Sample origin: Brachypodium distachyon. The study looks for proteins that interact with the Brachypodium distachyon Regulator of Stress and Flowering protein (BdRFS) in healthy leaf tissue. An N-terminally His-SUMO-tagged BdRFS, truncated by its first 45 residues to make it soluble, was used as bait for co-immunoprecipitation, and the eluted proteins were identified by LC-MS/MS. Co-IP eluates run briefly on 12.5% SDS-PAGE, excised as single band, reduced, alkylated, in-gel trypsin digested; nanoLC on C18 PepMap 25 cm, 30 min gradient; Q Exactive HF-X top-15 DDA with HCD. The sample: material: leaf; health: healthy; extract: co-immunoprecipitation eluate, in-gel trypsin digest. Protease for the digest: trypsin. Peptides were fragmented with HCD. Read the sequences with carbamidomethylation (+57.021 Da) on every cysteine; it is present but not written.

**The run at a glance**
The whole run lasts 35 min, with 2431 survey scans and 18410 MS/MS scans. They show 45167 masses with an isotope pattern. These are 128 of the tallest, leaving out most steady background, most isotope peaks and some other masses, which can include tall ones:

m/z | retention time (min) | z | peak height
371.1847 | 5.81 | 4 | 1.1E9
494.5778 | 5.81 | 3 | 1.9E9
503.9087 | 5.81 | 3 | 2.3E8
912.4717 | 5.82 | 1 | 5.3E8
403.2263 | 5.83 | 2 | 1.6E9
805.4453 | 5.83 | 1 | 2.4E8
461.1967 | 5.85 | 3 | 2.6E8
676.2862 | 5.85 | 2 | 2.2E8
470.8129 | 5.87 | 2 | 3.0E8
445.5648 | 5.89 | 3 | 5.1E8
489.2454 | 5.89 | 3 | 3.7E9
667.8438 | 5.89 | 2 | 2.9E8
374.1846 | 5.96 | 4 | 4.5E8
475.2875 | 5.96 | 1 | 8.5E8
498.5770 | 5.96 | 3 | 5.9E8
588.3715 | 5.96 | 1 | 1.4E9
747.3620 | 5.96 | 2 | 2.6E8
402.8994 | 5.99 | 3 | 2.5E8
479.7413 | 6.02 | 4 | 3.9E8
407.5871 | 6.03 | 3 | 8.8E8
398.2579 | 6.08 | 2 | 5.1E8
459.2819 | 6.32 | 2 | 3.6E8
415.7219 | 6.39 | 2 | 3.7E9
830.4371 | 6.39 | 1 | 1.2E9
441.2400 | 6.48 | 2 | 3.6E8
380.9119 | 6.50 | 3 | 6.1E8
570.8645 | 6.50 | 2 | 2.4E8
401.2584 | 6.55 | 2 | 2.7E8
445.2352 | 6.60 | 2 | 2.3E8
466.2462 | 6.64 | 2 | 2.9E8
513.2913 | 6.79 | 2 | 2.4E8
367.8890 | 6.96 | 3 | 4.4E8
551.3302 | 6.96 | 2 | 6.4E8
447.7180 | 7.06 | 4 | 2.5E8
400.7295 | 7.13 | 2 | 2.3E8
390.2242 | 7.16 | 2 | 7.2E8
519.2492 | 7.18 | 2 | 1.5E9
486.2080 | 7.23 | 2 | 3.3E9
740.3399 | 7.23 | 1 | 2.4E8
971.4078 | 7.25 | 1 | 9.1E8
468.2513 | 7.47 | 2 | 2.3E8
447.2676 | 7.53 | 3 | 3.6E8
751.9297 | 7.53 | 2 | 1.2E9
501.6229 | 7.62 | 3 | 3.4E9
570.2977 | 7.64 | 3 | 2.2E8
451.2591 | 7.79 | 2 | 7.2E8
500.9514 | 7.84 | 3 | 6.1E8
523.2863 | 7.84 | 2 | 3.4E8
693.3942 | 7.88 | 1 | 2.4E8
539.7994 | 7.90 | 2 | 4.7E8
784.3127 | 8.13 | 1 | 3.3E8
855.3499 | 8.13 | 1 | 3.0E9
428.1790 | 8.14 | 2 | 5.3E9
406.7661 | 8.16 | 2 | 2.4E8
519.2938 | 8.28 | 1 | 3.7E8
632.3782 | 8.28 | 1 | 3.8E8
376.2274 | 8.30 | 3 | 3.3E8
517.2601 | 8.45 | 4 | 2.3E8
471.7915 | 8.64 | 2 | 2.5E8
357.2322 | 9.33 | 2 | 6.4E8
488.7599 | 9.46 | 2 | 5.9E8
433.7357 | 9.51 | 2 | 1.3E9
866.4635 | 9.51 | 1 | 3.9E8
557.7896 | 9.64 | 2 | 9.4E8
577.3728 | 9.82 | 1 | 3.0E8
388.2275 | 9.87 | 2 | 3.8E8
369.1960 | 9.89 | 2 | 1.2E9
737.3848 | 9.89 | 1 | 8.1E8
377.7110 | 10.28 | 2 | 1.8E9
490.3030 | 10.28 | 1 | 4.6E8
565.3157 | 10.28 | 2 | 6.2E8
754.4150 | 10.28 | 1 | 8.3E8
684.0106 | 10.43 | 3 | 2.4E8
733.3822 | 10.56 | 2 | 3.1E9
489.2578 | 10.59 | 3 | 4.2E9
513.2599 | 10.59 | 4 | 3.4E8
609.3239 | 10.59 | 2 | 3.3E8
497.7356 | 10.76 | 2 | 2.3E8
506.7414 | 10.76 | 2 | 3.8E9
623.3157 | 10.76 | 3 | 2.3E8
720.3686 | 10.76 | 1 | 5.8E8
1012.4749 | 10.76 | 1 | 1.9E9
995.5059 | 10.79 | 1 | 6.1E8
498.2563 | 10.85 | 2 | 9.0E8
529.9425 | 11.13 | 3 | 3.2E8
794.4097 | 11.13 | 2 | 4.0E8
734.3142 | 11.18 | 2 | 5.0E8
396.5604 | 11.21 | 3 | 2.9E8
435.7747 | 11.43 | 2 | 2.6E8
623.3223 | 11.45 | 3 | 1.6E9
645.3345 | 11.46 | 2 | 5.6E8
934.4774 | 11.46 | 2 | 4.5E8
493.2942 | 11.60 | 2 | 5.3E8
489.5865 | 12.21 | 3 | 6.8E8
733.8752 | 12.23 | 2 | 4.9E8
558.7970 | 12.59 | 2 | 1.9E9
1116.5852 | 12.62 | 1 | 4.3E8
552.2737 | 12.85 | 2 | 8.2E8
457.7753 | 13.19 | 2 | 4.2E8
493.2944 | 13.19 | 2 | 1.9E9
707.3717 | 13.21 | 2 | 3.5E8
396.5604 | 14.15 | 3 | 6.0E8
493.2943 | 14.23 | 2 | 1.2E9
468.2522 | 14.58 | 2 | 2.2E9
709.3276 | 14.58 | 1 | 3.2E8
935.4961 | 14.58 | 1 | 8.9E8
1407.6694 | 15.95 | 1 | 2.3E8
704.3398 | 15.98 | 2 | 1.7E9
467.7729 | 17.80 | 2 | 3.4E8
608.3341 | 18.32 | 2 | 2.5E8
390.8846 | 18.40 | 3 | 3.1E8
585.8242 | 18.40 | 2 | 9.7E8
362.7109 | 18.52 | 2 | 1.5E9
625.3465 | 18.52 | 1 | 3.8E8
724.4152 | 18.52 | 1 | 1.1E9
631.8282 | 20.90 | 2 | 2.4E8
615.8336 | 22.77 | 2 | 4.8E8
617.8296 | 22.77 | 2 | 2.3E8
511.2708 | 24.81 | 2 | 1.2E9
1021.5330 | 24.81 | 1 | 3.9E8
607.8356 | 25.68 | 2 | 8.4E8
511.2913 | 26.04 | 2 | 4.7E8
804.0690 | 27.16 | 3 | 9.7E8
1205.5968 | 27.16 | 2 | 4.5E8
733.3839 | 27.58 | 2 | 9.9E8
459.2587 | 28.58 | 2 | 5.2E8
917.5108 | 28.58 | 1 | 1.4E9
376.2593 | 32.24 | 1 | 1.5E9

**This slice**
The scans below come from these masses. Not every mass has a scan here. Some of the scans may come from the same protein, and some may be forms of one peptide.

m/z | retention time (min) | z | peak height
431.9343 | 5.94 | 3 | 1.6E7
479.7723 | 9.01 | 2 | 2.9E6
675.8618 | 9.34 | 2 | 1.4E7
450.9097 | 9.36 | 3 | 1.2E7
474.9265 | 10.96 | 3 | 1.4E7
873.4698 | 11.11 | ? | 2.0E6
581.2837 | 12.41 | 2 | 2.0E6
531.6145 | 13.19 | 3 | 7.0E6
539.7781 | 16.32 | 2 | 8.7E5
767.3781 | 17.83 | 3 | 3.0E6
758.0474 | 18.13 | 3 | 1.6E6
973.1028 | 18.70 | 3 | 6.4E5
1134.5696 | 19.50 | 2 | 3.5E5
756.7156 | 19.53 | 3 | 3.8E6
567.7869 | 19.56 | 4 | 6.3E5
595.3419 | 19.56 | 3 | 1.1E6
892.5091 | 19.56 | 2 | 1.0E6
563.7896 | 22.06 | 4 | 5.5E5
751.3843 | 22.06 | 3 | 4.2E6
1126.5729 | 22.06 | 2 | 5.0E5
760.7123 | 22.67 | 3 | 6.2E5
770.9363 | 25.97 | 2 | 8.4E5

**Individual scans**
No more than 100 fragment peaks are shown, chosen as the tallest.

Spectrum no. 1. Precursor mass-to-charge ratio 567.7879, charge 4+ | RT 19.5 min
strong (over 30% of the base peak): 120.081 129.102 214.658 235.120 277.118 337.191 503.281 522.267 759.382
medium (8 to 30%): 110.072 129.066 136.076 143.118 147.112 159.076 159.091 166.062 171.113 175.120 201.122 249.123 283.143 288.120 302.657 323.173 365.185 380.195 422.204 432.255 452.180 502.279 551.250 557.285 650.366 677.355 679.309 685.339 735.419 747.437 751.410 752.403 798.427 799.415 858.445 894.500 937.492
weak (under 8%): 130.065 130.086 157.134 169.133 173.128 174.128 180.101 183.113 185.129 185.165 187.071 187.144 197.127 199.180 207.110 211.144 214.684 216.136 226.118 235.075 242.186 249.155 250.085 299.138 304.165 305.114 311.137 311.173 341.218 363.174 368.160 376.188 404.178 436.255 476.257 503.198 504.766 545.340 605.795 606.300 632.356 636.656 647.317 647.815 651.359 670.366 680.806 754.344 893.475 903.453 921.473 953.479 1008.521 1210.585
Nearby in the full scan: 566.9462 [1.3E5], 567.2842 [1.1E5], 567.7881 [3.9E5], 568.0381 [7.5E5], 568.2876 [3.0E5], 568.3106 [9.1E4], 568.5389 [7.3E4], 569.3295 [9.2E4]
Top candidate: GAPHPPQLLM(ox)SDAWTKPYSR
Confidence in the match: 99%
Labelled peaks: 175.120 = y1 +R; 522.267 = y4 +PYS; 650.366 = y5 +K; 751.410 = y6 +T; 937.492 = y7 +W; 1008.521 = y8 +A; 504.766 = y8++; 1210.585 = y10 +SD; 605.795 = y10++; 679.309 = y11++ +M(ox); 953.479 = y16++; 129.066 = b2 +GA; 226.118 = b3 +P; 363.174 = b4 +H; 557.285 = b6 +PP; 685.339 = b7 +Q; 798.427 = b8 +L; 632.356 = y5-H2O; 647.317 = y11-CH4SO++; 323.173 = PPQ internal; 436.255 = PPQL internal; 670.366 = PHPPQL internal; 110.072 = imm H; 136.076 = imm Y; 159.091 = imm W; 606.300 = y10++ M+1; 647.815 = y11-CH4SO++ M+1

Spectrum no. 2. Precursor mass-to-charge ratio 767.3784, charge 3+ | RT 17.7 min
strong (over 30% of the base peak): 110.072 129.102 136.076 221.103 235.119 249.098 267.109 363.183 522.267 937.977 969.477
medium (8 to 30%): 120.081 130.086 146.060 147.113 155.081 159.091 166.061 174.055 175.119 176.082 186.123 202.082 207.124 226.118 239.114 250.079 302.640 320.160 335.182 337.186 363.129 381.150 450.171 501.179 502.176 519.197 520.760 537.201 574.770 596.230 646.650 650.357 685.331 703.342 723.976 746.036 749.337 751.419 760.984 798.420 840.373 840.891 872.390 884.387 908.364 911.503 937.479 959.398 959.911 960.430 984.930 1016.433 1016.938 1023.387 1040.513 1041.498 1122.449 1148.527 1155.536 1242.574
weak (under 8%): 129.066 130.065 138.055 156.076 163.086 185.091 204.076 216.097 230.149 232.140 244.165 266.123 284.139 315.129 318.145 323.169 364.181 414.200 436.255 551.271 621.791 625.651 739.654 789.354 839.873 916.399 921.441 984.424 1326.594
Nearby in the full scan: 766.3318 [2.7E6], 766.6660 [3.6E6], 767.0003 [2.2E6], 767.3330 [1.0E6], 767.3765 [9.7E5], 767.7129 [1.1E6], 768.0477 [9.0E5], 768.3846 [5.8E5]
Compared with scan 1, this peptide measures about 31.99 Da heavier. The peaks in common include scan 1's b3, b4, b7, b8, y1, y4, y5 and y6. Moved by the same mass, divided by the ion's charge: scan 1's y7 to 969.477, y8 to 1040.513, y8++ to 520.760, y10 to 1242.574, y10++ to 621.791.
Top candidate: GAPHPPQLLM(ox)SDAW(diox)TKPYSR
Confidence in the match: 75%
Labelled peaks: 175.119 = y1 +R; 522.267 = y4 +PYS; 650.357 = y5 +K; 751.419 = y6 +T; 969.477 = y7 +W(diox); 1040.513 = y8 +A; 520.760 = y8++; 1155.536 = y9 +D; 1242.574 = y10 +S; 621.791 = y10++; 129.066 = b2 +GA; 226.118 = b3 +P; 363.183 = b4 +H; 685.331 = b7 +PPQ; 798.420 = b8 +L; 911.503 = b9 +L; 335.182 = a4; 746.036 = precursor-CH4SO+++; 323.169 = PPQ internal; 436.255 = PPQL internal; 110.072 = imm H; 136.076 = imm Y; 159.091 = imm W

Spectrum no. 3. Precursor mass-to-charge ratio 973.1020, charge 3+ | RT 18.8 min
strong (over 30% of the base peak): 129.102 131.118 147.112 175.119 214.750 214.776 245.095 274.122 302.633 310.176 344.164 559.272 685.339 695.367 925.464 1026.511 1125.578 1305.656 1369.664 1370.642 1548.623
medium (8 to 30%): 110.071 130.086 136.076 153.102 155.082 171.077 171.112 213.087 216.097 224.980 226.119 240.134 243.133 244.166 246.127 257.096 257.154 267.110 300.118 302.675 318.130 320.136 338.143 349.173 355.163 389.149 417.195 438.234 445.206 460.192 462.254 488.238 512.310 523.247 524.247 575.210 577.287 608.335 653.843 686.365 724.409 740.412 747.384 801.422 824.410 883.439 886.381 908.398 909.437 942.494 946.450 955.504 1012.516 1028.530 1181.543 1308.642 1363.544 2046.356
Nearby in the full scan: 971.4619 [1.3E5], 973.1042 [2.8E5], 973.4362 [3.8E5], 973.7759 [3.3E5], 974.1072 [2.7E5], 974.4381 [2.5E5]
Top candidate: LCDADCEKELENAPM(ox)VTTESGLQYK
Confidence in the match: 99%
Labelled peaks: 147.112 = y1 +K; 310.176 = y2 +Y; 438.234 = y3 +Q; 608.335 = y5 +GL; 695.367 = y6 +S; 824.410 = y7 +E; 925.464 = y8 +T; 1026.511 = y9 +T; 1125.578 = y10 +V; 1369.664 = y12 +PM(ox); 685.339 = y12++; 274.122 = b2 +LC; 389.149 = b3 +D; 460.192 = b4 +A; 575.210 = b5 +D; 1363.544 = b11; 1548.623 = b13 +NA; 129.102 = y1-H2O; 130.086 = y1-NH3; 246.127 = a2; 300.118 = TES-H2O internal; 318.130 = TES internal; 344.164 = PM(ox)V internal; 136.076 = imm Y

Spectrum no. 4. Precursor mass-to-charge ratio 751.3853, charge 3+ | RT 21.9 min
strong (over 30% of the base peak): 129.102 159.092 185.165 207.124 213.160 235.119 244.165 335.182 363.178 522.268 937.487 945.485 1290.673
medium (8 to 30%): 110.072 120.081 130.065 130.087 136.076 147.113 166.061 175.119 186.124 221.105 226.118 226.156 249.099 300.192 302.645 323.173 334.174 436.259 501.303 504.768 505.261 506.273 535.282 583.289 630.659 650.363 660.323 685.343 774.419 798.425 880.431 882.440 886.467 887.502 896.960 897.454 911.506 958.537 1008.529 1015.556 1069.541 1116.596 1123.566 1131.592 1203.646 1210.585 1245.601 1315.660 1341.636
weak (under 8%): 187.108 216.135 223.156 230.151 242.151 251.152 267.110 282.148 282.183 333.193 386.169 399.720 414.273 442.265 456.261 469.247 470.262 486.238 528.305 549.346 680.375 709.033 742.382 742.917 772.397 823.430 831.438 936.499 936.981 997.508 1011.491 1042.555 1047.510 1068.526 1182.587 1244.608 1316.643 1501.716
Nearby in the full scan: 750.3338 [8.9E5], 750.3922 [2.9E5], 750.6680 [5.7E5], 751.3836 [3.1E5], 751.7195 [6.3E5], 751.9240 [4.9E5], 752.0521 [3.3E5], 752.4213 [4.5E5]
Relative to scan 1, this peptide measures about 15.99 Da lighter. The peaks in common include scan 1's b8, y1, y4, y5, y7, y8, y8++ and y10. Shifted by that mass, divided by the ion's charge: scan 1's y16++ to 945.485.
Top candidate: GAPHPPQLLMSDAWTKPYSR
Confidence in the match: 99%
Labelled peaks: 175.119 = y1 +R; 522.268 = y4 +PYS; 650.363 = y5 +K; 937.487 = y7 +WT; 469.247 = y7++; 1008.529 = y8 +A; 504.768 = y8++; 1123.566 = y9 +D; 1210.585 = y10 +S; 1341.636 = y11 +M; 896.960 = y15++; 945.485 = y16++ +P; 226.118 = b3 +GAP; 363.178 = b4 +H; 685.343 = b7 +PPQ; 798.425 = b8 +L; 399.720 = b8++; 911.506 = b9 +L; 456.261 = b9++; 1042.555 = b10 +M; 1244.608 = b12 +SD; 1315.660 = b13 +A; 1501.716 = b14 +W; 936.981 = y16-NH3++; 334.174 = b7-H2O++; 335.182 = a4; 323.173 = PPQ internal; 436.259 = PPQL internal; 110.072 = imm H; 136.076 = imm Y; 159.092 = imm W; 897.454 = y15++ M+1; 1245.601 = b12 M+1

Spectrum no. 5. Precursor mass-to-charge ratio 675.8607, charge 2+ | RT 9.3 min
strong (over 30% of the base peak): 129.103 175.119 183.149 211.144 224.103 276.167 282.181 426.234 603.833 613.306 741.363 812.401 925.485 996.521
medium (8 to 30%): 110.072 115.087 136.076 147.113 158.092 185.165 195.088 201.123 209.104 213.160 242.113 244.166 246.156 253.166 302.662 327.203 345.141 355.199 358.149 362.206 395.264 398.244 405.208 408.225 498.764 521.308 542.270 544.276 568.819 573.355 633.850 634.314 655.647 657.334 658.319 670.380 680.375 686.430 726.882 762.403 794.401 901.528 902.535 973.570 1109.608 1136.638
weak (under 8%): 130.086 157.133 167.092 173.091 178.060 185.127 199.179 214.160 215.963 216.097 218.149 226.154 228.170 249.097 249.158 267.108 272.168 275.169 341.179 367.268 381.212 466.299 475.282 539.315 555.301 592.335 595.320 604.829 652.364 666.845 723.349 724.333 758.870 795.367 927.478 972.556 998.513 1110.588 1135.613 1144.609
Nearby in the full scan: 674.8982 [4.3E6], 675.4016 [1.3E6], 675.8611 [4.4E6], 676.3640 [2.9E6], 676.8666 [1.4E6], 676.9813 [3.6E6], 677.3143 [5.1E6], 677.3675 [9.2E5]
Top candidate: GSPLALAQAHETR
Confidence in the match: 99%
Labelled peaks: 175.119 = y1 +R; 276.167 = y2 +T; 405.208 = y3 +E; 542.270 = y4 +H; 613.306 = y5 +A; 741.363 = y6 +Q; 812.401 = y7 +A; 925.485 = y8 +L; 996.521 = y9 +A; 498.764 = y9++; 1109.608 = y10 +L; 555.301 = y10++; 603.833 = y11++ +P; 242.113 = b3 +GSP; 355.199 = b4 +L; 426.234 = b5 +A; 539.315 = b6 +L; 158.092 = y1-NH3; 723.349 = y6-H2O; 724.333 = y6-NH3; 795.367 = y7-NH3; 595.320 = y11-NH3++; 224.103 = b3-H2O; 408.225 = b5-H2O; 521.308 = b6-H2O; 327.203 = a4; 157.133 = LA-CO internal; 183.149 = PL-CO internal; 185.127 = LA internal; 209.104 = AH internal; 211.144 = PL internal; 249.097 = HE-H2O internal; 267.108 = HE internal; 282.181 = PLA internal; 395.264 = PLAL internal; 466.299 = PLALA internal; 110.072 = imm H

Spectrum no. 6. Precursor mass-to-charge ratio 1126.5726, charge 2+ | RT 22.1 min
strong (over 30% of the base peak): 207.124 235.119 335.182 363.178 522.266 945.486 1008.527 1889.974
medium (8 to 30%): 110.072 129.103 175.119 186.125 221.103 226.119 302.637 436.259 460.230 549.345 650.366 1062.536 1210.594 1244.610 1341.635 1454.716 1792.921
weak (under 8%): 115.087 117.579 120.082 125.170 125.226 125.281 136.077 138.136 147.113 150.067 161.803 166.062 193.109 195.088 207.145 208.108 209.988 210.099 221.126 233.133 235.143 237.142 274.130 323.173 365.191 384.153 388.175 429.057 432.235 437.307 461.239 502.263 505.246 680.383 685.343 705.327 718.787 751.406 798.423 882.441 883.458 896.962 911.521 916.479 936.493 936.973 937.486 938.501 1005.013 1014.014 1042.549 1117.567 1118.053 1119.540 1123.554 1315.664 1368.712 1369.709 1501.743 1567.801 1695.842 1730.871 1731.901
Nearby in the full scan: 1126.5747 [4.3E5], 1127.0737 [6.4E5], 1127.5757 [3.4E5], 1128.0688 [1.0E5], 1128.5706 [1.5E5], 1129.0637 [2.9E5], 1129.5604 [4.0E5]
The same neutral mass as scan 4, in a different charge state and at about the same time. Shared peaks include that scan's y5, y7, y8, y9, y10, y11, y15++ and y16++.
Top candidate: GAPHPPQLLMSDAWTKPYSR
Confidence in the match: 99%
Labelled peaks: 175.119 = y1 +R; 522.266 = y4 +PYS; 650.366 = y5 +K; 751.406 = y6 +T; 937.486 = y7 +W; 1008.527 = y8 +A; 1123.554 = y9 +D; 1210.594 = y10 +S; 1341.635 = y11 +M; 1454.716 = y12 +L; 1567.801 = y13 +L; 1695.842 = y14 +Q; 1792.921 = y15 +P; 896.962 = y15++; 1889.974 = y16 +P; 945.486 = y16++; 1014.014 = y17++ +H; 1062.536 = y18++ +P; 226.119 = b3 +GAP; 363.178 = b4 +H; 460.230 = b5 +P; 685.343 = b7 +PQ; 798.423 = b8 +L; 911.521 = b9 +L; 1042.549 = b10 +M; 1244.610 = b12 +SD; 1315.664 = b13 +A; 1501.743 = b14 +W; 1730.871 = b16 +TK; 505.246 = y4-NH3; 936.493 = y16-H2O++; 936.973 = y16-NH3++; 1005.013 = y17-H2O++; 208.108 = b3-H2O; 335.182 = a4; 432.235 = a5; 1117.567 = precursor-H2O++; 1118.053 = precursor-NH3++; 207.124 = PH-CO internal; 235.119 = PH internal; 323.173 = PPQ internal; 436.259 = PPQL internal; 549.345 = PPQLL internal; 680.383 = PPQLLM internal; 110.072 = imm H; 136.077 = imm Y

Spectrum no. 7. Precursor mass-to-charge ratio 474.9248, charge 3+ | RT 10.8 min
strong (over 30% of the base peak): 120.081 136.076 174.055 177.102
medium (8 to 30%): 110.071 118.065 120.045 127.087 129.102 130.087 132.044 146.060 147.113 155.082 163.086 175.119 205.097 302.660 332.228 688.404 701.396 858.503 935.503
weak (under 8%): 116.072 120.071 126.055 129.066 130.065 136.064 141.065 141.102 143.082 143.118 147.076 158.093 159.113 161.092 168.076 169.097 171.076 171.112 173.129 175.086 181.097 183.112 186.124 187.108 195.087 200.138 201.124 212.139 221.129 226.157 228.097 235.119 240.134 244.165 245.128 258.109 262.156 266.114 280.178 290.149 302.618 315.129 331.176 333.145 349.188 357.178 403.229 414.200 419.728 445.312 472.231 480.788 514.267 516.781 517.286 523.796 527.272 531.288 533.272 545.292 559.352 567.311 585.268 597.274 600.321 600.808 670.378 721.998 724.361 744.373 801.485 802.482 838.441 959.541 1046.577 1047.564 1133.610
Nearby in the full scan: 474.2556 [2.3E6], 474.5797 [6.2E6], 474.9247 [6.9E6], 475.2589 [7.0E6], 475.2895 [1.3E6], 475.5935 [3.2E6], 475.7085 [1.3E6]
Top candidate: no confident match

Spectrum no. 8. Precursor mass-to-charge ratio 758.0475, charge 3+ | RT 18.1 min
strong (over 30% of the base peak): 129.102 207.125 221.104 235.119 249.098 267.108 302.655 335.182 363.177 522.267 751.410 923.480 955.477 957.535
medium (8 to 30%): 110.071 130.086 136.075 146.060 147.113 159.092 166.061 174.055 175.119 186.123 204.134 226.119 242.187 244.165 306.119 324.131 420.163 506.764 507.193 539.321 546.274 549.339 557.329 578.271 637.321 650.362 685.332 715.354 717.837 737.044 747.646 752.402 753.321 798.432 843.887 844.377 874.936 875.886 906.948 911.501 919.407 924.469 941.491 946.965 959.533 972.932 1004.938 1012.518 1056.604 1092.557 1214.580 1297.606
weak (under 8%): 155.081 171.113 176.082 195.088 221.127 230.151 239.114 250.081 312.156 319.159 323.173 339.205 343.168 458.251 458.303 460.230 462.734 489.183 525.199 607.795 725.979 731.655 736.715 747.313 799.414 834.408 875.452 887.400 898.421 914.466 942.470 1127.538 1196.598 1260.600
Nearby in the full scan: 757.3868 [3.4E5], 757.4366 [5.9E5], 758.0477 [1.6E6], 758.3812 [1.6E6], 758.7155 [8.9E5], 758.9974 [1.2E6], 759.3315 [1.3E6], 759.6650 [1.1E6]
Relative to scan 1, the neutral mass is about 4.00 Da heavier. Recurring here: that scan's b3, b4, b7, b8, y1, y4, y5 and y6. Moved by the same mass, divided by the ion's charge: scan 1's y7 to 941.491, y8 to 1012.518, y8++ to 506.764, y10 to 1214.580, y10++ to 607.795.
Top candidate: GAPHPPQLLM(ox)SDAW(kyn)TKPYSR
Confidence in the match: 90%
Labelled peaks: 175.119 = y1 +R; 522.267 = y4 +PYS; 650.362 = y5 +K; 751.410 = y6 +T; 941.491 = y7 +W(kyn); 1012.518 = y8 +A; 506.764 = y8++; 1127.538 = y9 +D; 1214.580 = y10 +S; 607.795 = y10++; 906.948 = y15++; 955.477 = y16++ +P; 715.354 = y18+++ +PH; 226.119 = b3 +GAP; 363.177 = b4 +H; 460.230 = b5 +P; 685.332 = b7 +PQ; 343.168 = b7++; 798.432 = b8 +L; 911.501 = b9 +L; 1260.600 = b12 +M(ox)SD; 924.469 = b17++; 923.480 = y7-H2O; 462.734 = y7-NH3++; 946.965 = y16-NH3++; 1196.598 = b12-CH4SO; 335.182 = a4; 736.715 = precursor-CH4SO+++; 323.173 = PPQ internal; 339.205 = PQL internal; 549.339 = PPQLL internal; 110.071 = imm H; 136.075 = imm Y; 159.092 = imm W; 737.044 = precursor-CH4SO+++ M+1

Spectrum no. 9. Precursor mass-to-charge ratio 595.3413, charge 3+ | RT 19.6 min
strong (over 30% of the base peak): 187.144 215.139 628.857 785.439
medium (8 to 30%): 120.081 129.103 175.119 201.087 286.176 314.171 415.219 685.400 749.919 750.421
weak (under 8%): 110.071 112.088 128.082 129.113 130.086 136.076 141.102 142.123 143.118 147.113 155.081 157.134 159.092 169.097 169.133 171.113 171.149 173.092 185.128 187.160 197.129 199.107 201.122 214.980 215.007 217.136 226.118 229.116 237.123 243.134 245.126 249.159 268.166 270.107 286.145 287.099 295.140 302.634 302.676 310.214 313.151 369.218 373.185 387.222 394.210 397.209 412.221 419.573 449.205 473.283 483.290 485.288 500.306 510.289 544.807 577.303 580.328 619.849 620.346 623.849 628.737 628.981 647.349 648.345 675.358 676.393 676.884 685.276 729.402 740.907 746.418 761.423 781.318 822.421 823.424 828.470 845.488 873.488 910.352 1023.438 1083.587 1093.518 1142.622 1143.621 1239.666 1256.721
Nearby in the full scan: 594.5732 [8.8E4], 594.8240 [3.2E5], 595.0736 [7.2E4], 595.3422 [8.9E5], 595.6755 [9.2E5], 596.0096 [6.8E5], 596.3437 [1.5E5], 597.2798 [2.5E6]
Top candidate: TLAELPAGSVVGSASLRR
Confidence in the match: 99%
Labelled peaks: 175.119 = y1 +R; 845.488 = y8; 544.807 = y11++ +GSV; 580.328 = y12++ +A; 628.857 = y13++ +P; 685.400 = y14++ +L; 749.919 = y15++ +E; 785.439 = y16++ +A; 215.139 = b2 +TL; 286.176 = b3 +A; 415.219 = b4 +E; 729.402 = y7-NH3; 828.470 = y8-NH3; 1142.622 = y12-NH3; 619.849 = y13-H2O++; 620.346 = y13-NH3++; 676.393 = y14-H2O++; 676.884 = y14-NH3++; 197.129 = b2-H2O; 268.166 = b3-H2O; 397.209 = b4-H2O; 510.289 = b5-H2O; 187.144 = a2; 387.222 = a4; 141.102 = PA-CO internal; 157.134 = LA-CO internal; 169.097 = PA internal; 173.092 = AE-CO internal; 185.128 = LA internal; 201.087 = AE internal; 201.122 = SL internal; 226.118 = PAG internal; 243.134 = EL internal; 313.151 = PAGS internal; 314.171 = LAE internal; 412.221 = PAGSV internal; 112.088 = imm R-NH3; 129.113 = imm R; 750.421 = y15++ M+1; 1143.621 = y12-NH3 M+1

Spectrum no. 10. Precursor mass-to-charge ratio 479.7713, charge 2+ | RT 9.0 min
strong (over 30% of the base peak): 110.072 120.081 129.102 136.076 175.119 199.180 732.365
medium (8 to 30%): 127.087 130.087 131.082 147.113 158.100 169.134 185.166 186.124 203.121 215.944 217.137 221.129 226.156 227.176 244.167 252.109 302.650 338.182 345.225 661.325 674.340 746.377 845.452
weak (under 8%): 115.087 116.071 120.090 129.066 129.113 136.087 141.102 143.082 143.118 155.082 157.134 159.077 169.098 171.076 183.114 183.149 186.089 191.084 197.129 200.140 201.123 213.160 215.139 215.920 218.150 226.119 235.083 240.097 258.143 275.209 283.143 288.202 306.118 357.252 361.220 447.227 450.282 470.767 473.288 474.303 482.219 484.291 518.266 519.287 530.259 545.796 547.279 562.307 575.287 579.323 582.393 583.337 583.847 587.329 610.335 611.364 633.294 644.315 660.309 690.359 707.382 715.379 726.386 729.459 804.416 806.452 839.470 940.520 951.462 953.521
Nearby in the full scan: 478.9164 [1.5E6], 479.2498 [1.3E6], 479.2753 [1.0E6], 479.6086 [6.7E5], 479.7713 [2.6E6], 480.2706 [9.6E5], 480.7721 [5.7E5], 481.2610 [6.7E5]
Top candidate: ILANSDGLR
Confidence in the match: 99%
Labelled peaks: 175.119 = y1 +R; 288.202 = y2 +L; 345.225 = y3 +G; 547.279 = y5 +SD; 661.325 = y6 +N; 732.365 = y7 +A; 845.452 = y8 +L; 227.176 = b2 +IL; 530.259 = y5-NH3; 199.180 = a2; 470.767 = precursor-H2O++; 129.113 = imm R

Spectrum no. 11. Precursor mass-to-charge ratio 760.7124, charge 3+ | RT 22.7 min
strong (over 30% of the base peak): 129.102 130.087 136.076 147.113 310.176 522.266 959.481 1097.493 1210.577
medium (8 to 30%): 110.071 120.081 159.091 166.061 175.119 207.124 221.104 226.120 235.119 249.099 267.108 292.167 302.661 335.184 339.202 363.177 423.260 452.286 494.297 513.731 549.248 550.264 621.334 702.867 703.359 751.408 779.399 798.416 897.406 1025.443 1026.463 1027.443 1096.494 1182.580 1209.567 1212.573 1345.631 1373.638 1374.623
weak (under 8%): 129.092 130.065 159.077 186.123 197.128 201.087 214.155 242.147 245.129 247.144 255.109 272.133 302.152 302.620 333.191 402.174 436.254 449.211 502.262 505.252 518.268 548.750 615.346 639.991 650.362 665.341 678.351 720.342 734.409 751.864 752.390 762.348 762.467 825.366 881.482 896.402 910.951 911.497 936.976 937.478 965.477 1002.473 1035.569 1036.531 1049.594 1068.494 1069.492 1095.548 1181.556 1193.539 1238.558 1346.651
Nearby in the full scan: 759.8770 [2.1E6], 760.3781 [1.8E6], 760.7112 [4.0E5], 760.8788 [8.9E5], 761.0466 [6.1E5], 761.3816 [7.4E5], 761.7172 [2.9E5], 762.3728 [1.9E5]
Top candidate: GAPHPPQLLMSDAWT(fo)KPYSR
Confidence in the match: 30%
Other contenders: GAPHPPQLLMS(fo)DAWTKPYSR 20%
Labelled peaks for the leading candidate: 175.119 = y1 +R; 522.266 = y4 +PYS; 650.362 = y5 +K; 779.399 = y6 +T(fo); 965.477 = y7 +W; 1036.531 = y8 +A; 1238.558 = y10 +SD; 910.951 = y15++; 959.481 = y16++ +P; 226.120 = b3 +GAP; 363.177 = b4 +H; 798.416 = b8; 911.497 = b9 +L; 245.129 = y2-NH3; 335.184 = a4; 110.071 = imm H; 136.076 = imm Y; 159.091 = imm W

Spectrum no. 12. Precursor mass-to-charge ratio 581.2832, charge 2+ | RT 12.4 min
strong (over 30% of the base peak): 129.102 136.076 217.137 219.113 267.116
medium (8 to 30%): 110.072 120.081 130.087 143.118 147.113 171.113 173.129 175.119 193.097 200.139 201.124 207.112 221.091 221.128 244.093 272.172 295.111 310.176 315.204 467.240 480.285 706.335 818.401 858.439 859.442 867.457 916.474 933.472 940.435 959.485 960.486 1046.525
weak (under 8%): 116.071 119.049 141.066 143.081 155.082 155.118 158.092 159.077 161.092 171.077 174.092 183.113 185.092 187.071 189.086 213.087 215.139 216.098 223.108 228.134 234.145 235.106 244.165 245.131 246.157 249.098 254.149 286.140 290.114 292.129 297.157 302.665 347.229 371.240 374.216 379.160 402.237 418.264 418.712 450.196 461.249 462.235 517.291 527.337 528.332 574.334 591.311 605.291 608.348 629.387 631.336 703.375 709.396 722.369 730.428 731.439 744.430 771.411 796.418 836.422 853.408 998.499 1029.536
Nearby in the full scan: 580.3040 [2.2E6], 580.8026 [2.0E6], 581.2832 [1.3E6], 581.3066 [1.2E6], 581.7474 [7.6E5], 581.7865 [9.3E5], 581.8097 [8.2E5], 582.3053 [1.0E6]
Top candidate: YMASYQALSK
Confidence in the match: 99%
Labelled peaks: 147.113 = y1 +K; 234.145 = y2 +S; 347.229 = y3 +L; 418.264 = y4 +A; 796.418 = y7 +SYQ; 867.457 = y8 +A; 998.499 = y9 +M; 295.111 = b2 +YM; 129.102 = y1-H2O; 130.087 = y1-NH3; 267.116 = a2; 379.160 = SYQ internal; 450.196 = ASYQ internal; 136.076 = imm Y

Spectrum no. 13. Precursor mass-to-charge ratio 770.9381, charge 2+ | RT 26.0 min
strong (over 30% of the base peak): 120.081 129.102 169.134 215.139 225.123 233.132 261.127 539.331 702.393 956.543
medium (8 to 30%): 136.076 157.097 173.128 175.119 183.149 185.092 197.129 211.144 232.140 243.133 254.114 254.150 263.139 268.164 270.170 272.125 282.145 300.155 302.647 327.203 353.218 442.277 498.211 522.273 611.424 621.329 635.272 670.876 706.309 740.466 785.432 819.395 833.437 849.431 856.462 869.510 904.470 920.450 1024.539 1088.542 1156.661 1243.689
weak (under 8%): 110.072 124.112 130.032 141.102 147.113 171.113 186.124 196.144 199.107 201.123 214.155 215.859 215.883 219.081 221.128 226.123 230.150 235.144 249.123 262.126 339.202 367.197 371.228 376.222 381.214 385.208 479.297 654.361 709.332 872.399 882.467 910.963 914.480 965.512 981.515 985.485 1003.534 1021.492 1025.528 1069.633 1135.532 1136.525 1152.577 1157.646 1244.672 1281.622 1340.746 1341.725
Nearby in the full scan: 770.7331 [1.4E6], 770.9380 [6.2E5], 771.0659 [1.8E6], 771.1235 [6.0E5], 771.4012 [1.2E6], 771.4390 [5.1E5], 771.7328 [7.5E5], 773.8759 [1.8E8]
Top candidate: SLPSSLSEEPLLIR
Confidence in the match: 90%
Labelled peaks: 175.119 = y1 +R; 611.424 = y5; 740.466 = y6 +E; 869.510 = y7 +E; 956.543 = y8 +S; 1069.633 = y9 +L; 1156.661 = y10 +S; 1243.689 = y11 +S; 1340.746 = y12 +P; 670.876 = y12++; 201.123 = b2 +SL; 385.208 = b4 +PS; 367.197 = b4-H2O; 173.128 = a2

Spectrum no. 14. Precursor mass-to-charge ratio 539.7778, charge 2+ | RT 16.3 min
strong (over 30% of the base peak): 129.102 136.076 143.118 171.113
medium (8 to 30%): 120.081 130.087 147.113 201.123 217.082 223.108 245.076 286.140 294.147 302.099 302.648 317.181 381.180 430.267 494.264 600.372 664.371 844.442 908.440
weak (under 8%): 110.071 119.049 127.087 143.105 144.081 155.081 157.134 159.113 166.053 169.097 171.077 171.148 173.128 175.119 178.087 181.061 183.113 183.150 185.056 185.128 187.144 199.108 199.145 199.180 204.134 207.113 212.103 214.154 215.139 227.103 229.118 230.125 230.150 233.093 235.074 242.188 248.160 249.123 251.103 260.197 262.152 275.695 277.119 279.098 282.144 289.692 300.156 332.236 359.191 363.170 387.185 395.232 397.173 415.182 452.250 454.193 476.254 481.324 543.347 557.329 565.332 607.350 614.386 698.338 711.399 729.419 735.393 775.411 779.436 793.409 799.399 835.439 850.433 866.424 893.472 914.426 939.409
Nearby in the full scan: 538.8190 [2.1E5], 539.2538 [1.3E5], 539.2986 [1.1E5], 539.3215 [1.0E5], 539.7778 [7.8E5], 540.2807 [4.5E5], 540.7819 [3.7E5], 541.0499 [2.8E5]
Top candidate: GLDEGILSM(ox)K
Confidence in the match: 99%
Labelled peaks: 147.113 = y1 +K; 294.147 = y2 +M(ox); 381.180 = y3 +S; 494.264 = y4 +L; 607.350 = y5 +I; 664.371 = y6 +G; 793.409 = y7 +E; 908.440 = y8 +D; 171.113 = b2 +GL; 286.140 = b3 +D; 415.182 = b4 +E; 129.102 = y1-H2O; 130.087 = y1-NH3; 230.150 = y2-CH4SO; 277.119 = y2-NH3; 317.181 = y3-CH4SO; 363.170 = y3-H2O; 430.267 = y4-CH4SO; 476.254 = y4-H2O; 543.347 = y5-CH4SO; 600.372 = y6-CH4SO; 729.419 = y7-CH4SO; 844.442 = y8-CH4SO; 397.173 = b4-H2O; 454.193 = b5-H2O; 914.426 = b9-H2O; 143.118 = a2; 387.185 = a4; 173.128 = LS-CO internal; 183.113 = LS-H2O internal; 201.123 = LS internal; 217.082 = DE-CO internal; 229.118 = LD internal; 235.074 = SM(ox) internal; 245.076 = DE internal; 282.144 = EGI-H2O internal; 300.156 = EGI internal; 302.099 = DEG internal

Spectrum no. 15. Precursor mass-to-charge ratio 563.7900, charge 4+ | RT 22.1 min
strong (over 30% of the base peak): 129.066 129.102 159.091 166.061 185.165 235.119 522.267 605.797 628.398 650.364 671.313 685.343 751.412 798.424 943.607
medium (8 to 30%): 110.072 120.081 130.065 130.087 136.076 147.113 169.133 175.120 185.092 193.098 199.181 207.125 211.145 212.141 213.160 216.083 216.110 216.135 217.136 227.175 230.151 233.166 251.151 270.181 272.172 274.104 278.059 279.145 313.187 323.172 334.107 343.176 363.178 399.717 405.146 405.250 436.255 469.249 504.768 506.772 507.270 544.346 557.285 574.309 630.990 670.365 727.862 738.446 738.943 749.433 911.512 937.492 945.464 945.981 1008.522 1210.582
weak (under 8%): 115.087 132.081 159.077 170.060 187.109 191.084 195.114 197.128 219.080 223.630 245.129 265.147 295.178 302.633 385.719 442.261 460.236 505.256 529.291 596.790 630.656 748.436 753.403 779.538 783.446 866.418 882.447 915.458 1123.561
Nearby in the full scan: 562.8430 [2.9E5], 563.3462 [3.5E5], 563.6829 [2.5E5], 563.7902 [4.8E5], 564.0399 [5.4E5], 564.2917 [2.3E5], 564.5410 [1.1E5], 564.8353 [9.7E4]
The same neutral mass as scan 6, at another charge and at about the same time. The peaks in common include that scan's y1, y4, y5, y6, y7, y8, y9 and y10.
Top candidate: GAPHPPQLLMSDAWTKPYSR
Confidence in the match: 99%
Labelled peaks: 175.120 = y1 +R; 522.267 = y4 +PYS; 650.364 = y5 +K; 751.412 = y6 +T; 937.492 = y7 +W; 469.249 = y7++; 1008.522 = y8 +A; 504.768 = y8++; 1123.561 = y9 +D; 1210.582 = y10 +S; 605.797 = y10++; 671.313 = y11++ +M; 727.862 = y12++ +L; 630.656 = y16+++; 129.066 = b2 +GA; 363.178 = b4 +PH; 460.236 = b5 +P; 557.285 = b6 +P; 279.145 = b6++; 685.343 = b7 +Q; 343.176 = b7++; 798.424 = b8 +L; 399.717 = b8++; 911.512 = b9 +L; 596.790 = y10-H2O++; 529.291 = a6; 191.084 = MS-CO internal; 195.114 = PP internal; 199.181 = LL-CO internal; 207.125 = PH-CO internal; 212.141 = TK-H2O internal; 219.080 = MS internal; 227.175 = LL internal; 230.151 = TK internal; 235.119 = PH internal; 274.104 = SDA internal; 323.172 = PPQ internal; 334.107 = MSD internal; 405.146 = MSDA internal; 436.255 = PPQL internal; 670.365 = PHPPQL internal; 110.072 = imm H; 136.076 = imm Y; 159.091 = imm W; 630.990 = y16+++ M+1

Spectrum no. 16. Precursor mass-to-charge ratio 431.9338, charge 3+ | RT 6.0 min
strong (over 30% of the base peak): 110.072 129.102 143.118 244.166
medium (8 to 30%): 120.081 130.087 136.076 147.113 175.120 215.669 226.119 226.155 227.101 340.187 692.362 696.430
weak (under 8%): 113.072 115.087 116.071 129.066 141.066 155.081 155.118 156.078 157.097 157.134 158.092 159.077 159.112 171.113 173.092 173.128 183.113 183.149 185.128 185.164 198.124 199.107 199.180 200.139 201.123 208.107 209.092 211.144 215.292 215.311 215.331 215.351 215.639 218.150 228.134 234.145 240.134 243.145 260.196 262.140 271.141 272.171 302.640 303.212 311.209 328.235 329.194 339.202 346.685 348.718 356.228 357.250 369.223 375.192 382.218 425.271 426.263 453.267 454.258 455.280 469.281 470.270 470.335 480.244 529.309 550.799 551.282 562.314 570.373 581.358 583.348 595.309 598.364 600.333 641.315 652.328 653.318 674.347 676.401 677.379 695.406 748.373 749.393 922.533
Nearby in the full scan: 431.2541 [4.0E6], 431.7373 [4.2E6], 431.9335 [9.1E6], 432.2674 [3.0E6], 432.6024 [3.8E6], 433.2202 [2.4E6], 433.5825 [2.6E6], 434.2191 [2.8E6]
Top candidate: KAGVNKPELLPK
Confidence in the match: 99%
Labelled peaks: 147.113 = y1 +K; 244.166 = y2 +P; 357.250 = y3 +L; 470.335 = y4 +L; 696.430 = y6 +PE; 348.718 = y6++; 583.348 = y11++; 200.139 = b2 +KA; 356.228 = b4 +GV; 470.270 = b5 +N; 598.364 = b6 +K; 469.281 = b9++ +PEL; 129.102 = y1-H2O; 130.087 = y1-NH3; 226.155 = y2-H2O; 581.358 = y5-H2O; 183.113 = b2-NH3; 240.134 = b3-NH3; 339.202 = b4-NH3; 328.235 = a4; 570.373 = a6; 426.263 = precursor-NH3+++; 228.134 = AGV internal; 271.141 = GVN internal; 340.187 = PEL internal

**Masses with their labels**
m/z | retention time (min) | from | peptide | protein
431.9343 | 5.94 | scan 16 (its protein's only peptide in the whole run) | KAGVNKPELLPK | TPM domain-containing protein (I1IWB2) (rests on one peptide)
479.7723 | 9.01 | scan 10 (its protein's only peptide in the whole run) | ILANSDGLR | CTLH domain-containing protein (I1HE01) (rests on one peptide)
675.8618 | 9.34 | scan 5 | GSPLALAQAHETR | Porphobilinogen deaminase, chloroplastic (I1HXN5)
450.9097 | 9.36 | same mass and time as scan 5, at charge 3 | GSPLALAQAHETR | Porphobilinogen deaminase, chloroplastic (I1HXN5)
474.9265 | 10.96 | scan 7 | not assigned | -
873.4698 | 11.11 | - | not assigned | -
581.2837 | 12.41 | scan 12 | YMASYQALSK | Uroporphyrinogen decarboxylase (A0A0Q3KCU5)
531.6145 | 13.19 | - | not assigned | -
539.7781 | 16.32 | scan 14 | GLDEGILSM(ox)K | peptidylprolyl isomerase (A0A2K2D2L3)
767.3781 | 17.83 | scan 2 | GAPHPPQLLM(ox)SDAW(diox)TKPYSR (uncertain) | Glycine cleavage system P protein (I1HQW3), if the peptide is right
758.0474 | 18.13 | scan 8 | GAPHPPQLLM(ox)SDAW(kyn)TKPYSR | Glycine cleavage system P protein (I1HQW3)
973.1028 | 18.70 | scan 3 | LCDADCEKELENAPM(ox)VTTESGLQYK | peptidylprolyl isomerase (A0A2K2D2L3)
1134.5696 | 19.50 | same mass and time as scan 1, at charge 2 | GAPHPPQLLM(ox)SDAWTKPYSR | Glycine cleavage system P protein (I1HQW3)
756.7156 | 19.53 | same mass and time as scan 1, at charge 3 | GAPHPPQLLM(ox)SDAWTKPYSR | Glycine cleavage system P protein (I1HQW3)
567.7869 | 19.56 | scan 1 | GAPHPPQLLM(ox)SDAWTKPYSR | Glycine cleavage system P protein (I1HQW3)
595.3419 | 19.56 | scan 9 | TLAELPAGSVVGSASLRR | Porphobilinogen deaminase, chloroplastic (I1HXN5)
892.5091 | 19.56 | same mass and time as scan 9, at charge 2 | TLAELPAGSVVGSASLRR | Porphobilinogen deaminase, chloroplastic (I1HXN5)
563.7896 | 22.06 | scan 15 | GAPHPPQLLMSDAWTKPYSR | Glycine cleavage system P protein (I1HQW3)
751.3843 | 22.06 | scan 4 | GAPHPPQLLMSDAWTKPYSR | Glycine cleavage system P protein (I1HQW3)
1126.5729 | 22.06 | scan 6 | GAPHPPQLLMSDAWTKPYSR | Glycine cleavage system P protein (I1HQW3)
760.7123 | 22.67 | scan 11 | GAPHPPQLLMSDAWT(fo)KPYSR (only a guess) | Glycine cleavage system P protein (I1HQW3), if the peptide is right
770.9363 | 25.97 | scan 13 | SLPSSLSEEPLLIR | Uroporphyrinogen decarboxylase (A0A0Q3KCU5)

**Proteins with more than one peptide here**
- Scans 3 and 14: 2 peptides of peptidylprolyl isomerase (BRADI_3g41800v3, A0A2K2D2L3). These scans cover residues 122-146 and 198-207 of its 256 residues.
- Scans 5 and 9: 2 peptides of Porphobilinogen deaminase, chloroplastic (LOC100836032, I1HXN5). These scans cover residues 55-67 and 162-179 of its 357 residues.
- Scans 12 and 13: 2 peptides of Uroporphyrinogen decarboxylase (LOC100835226, A0A0Q3KCU5). These scans cover residues 36-49 and 71-80 of its 400 residues.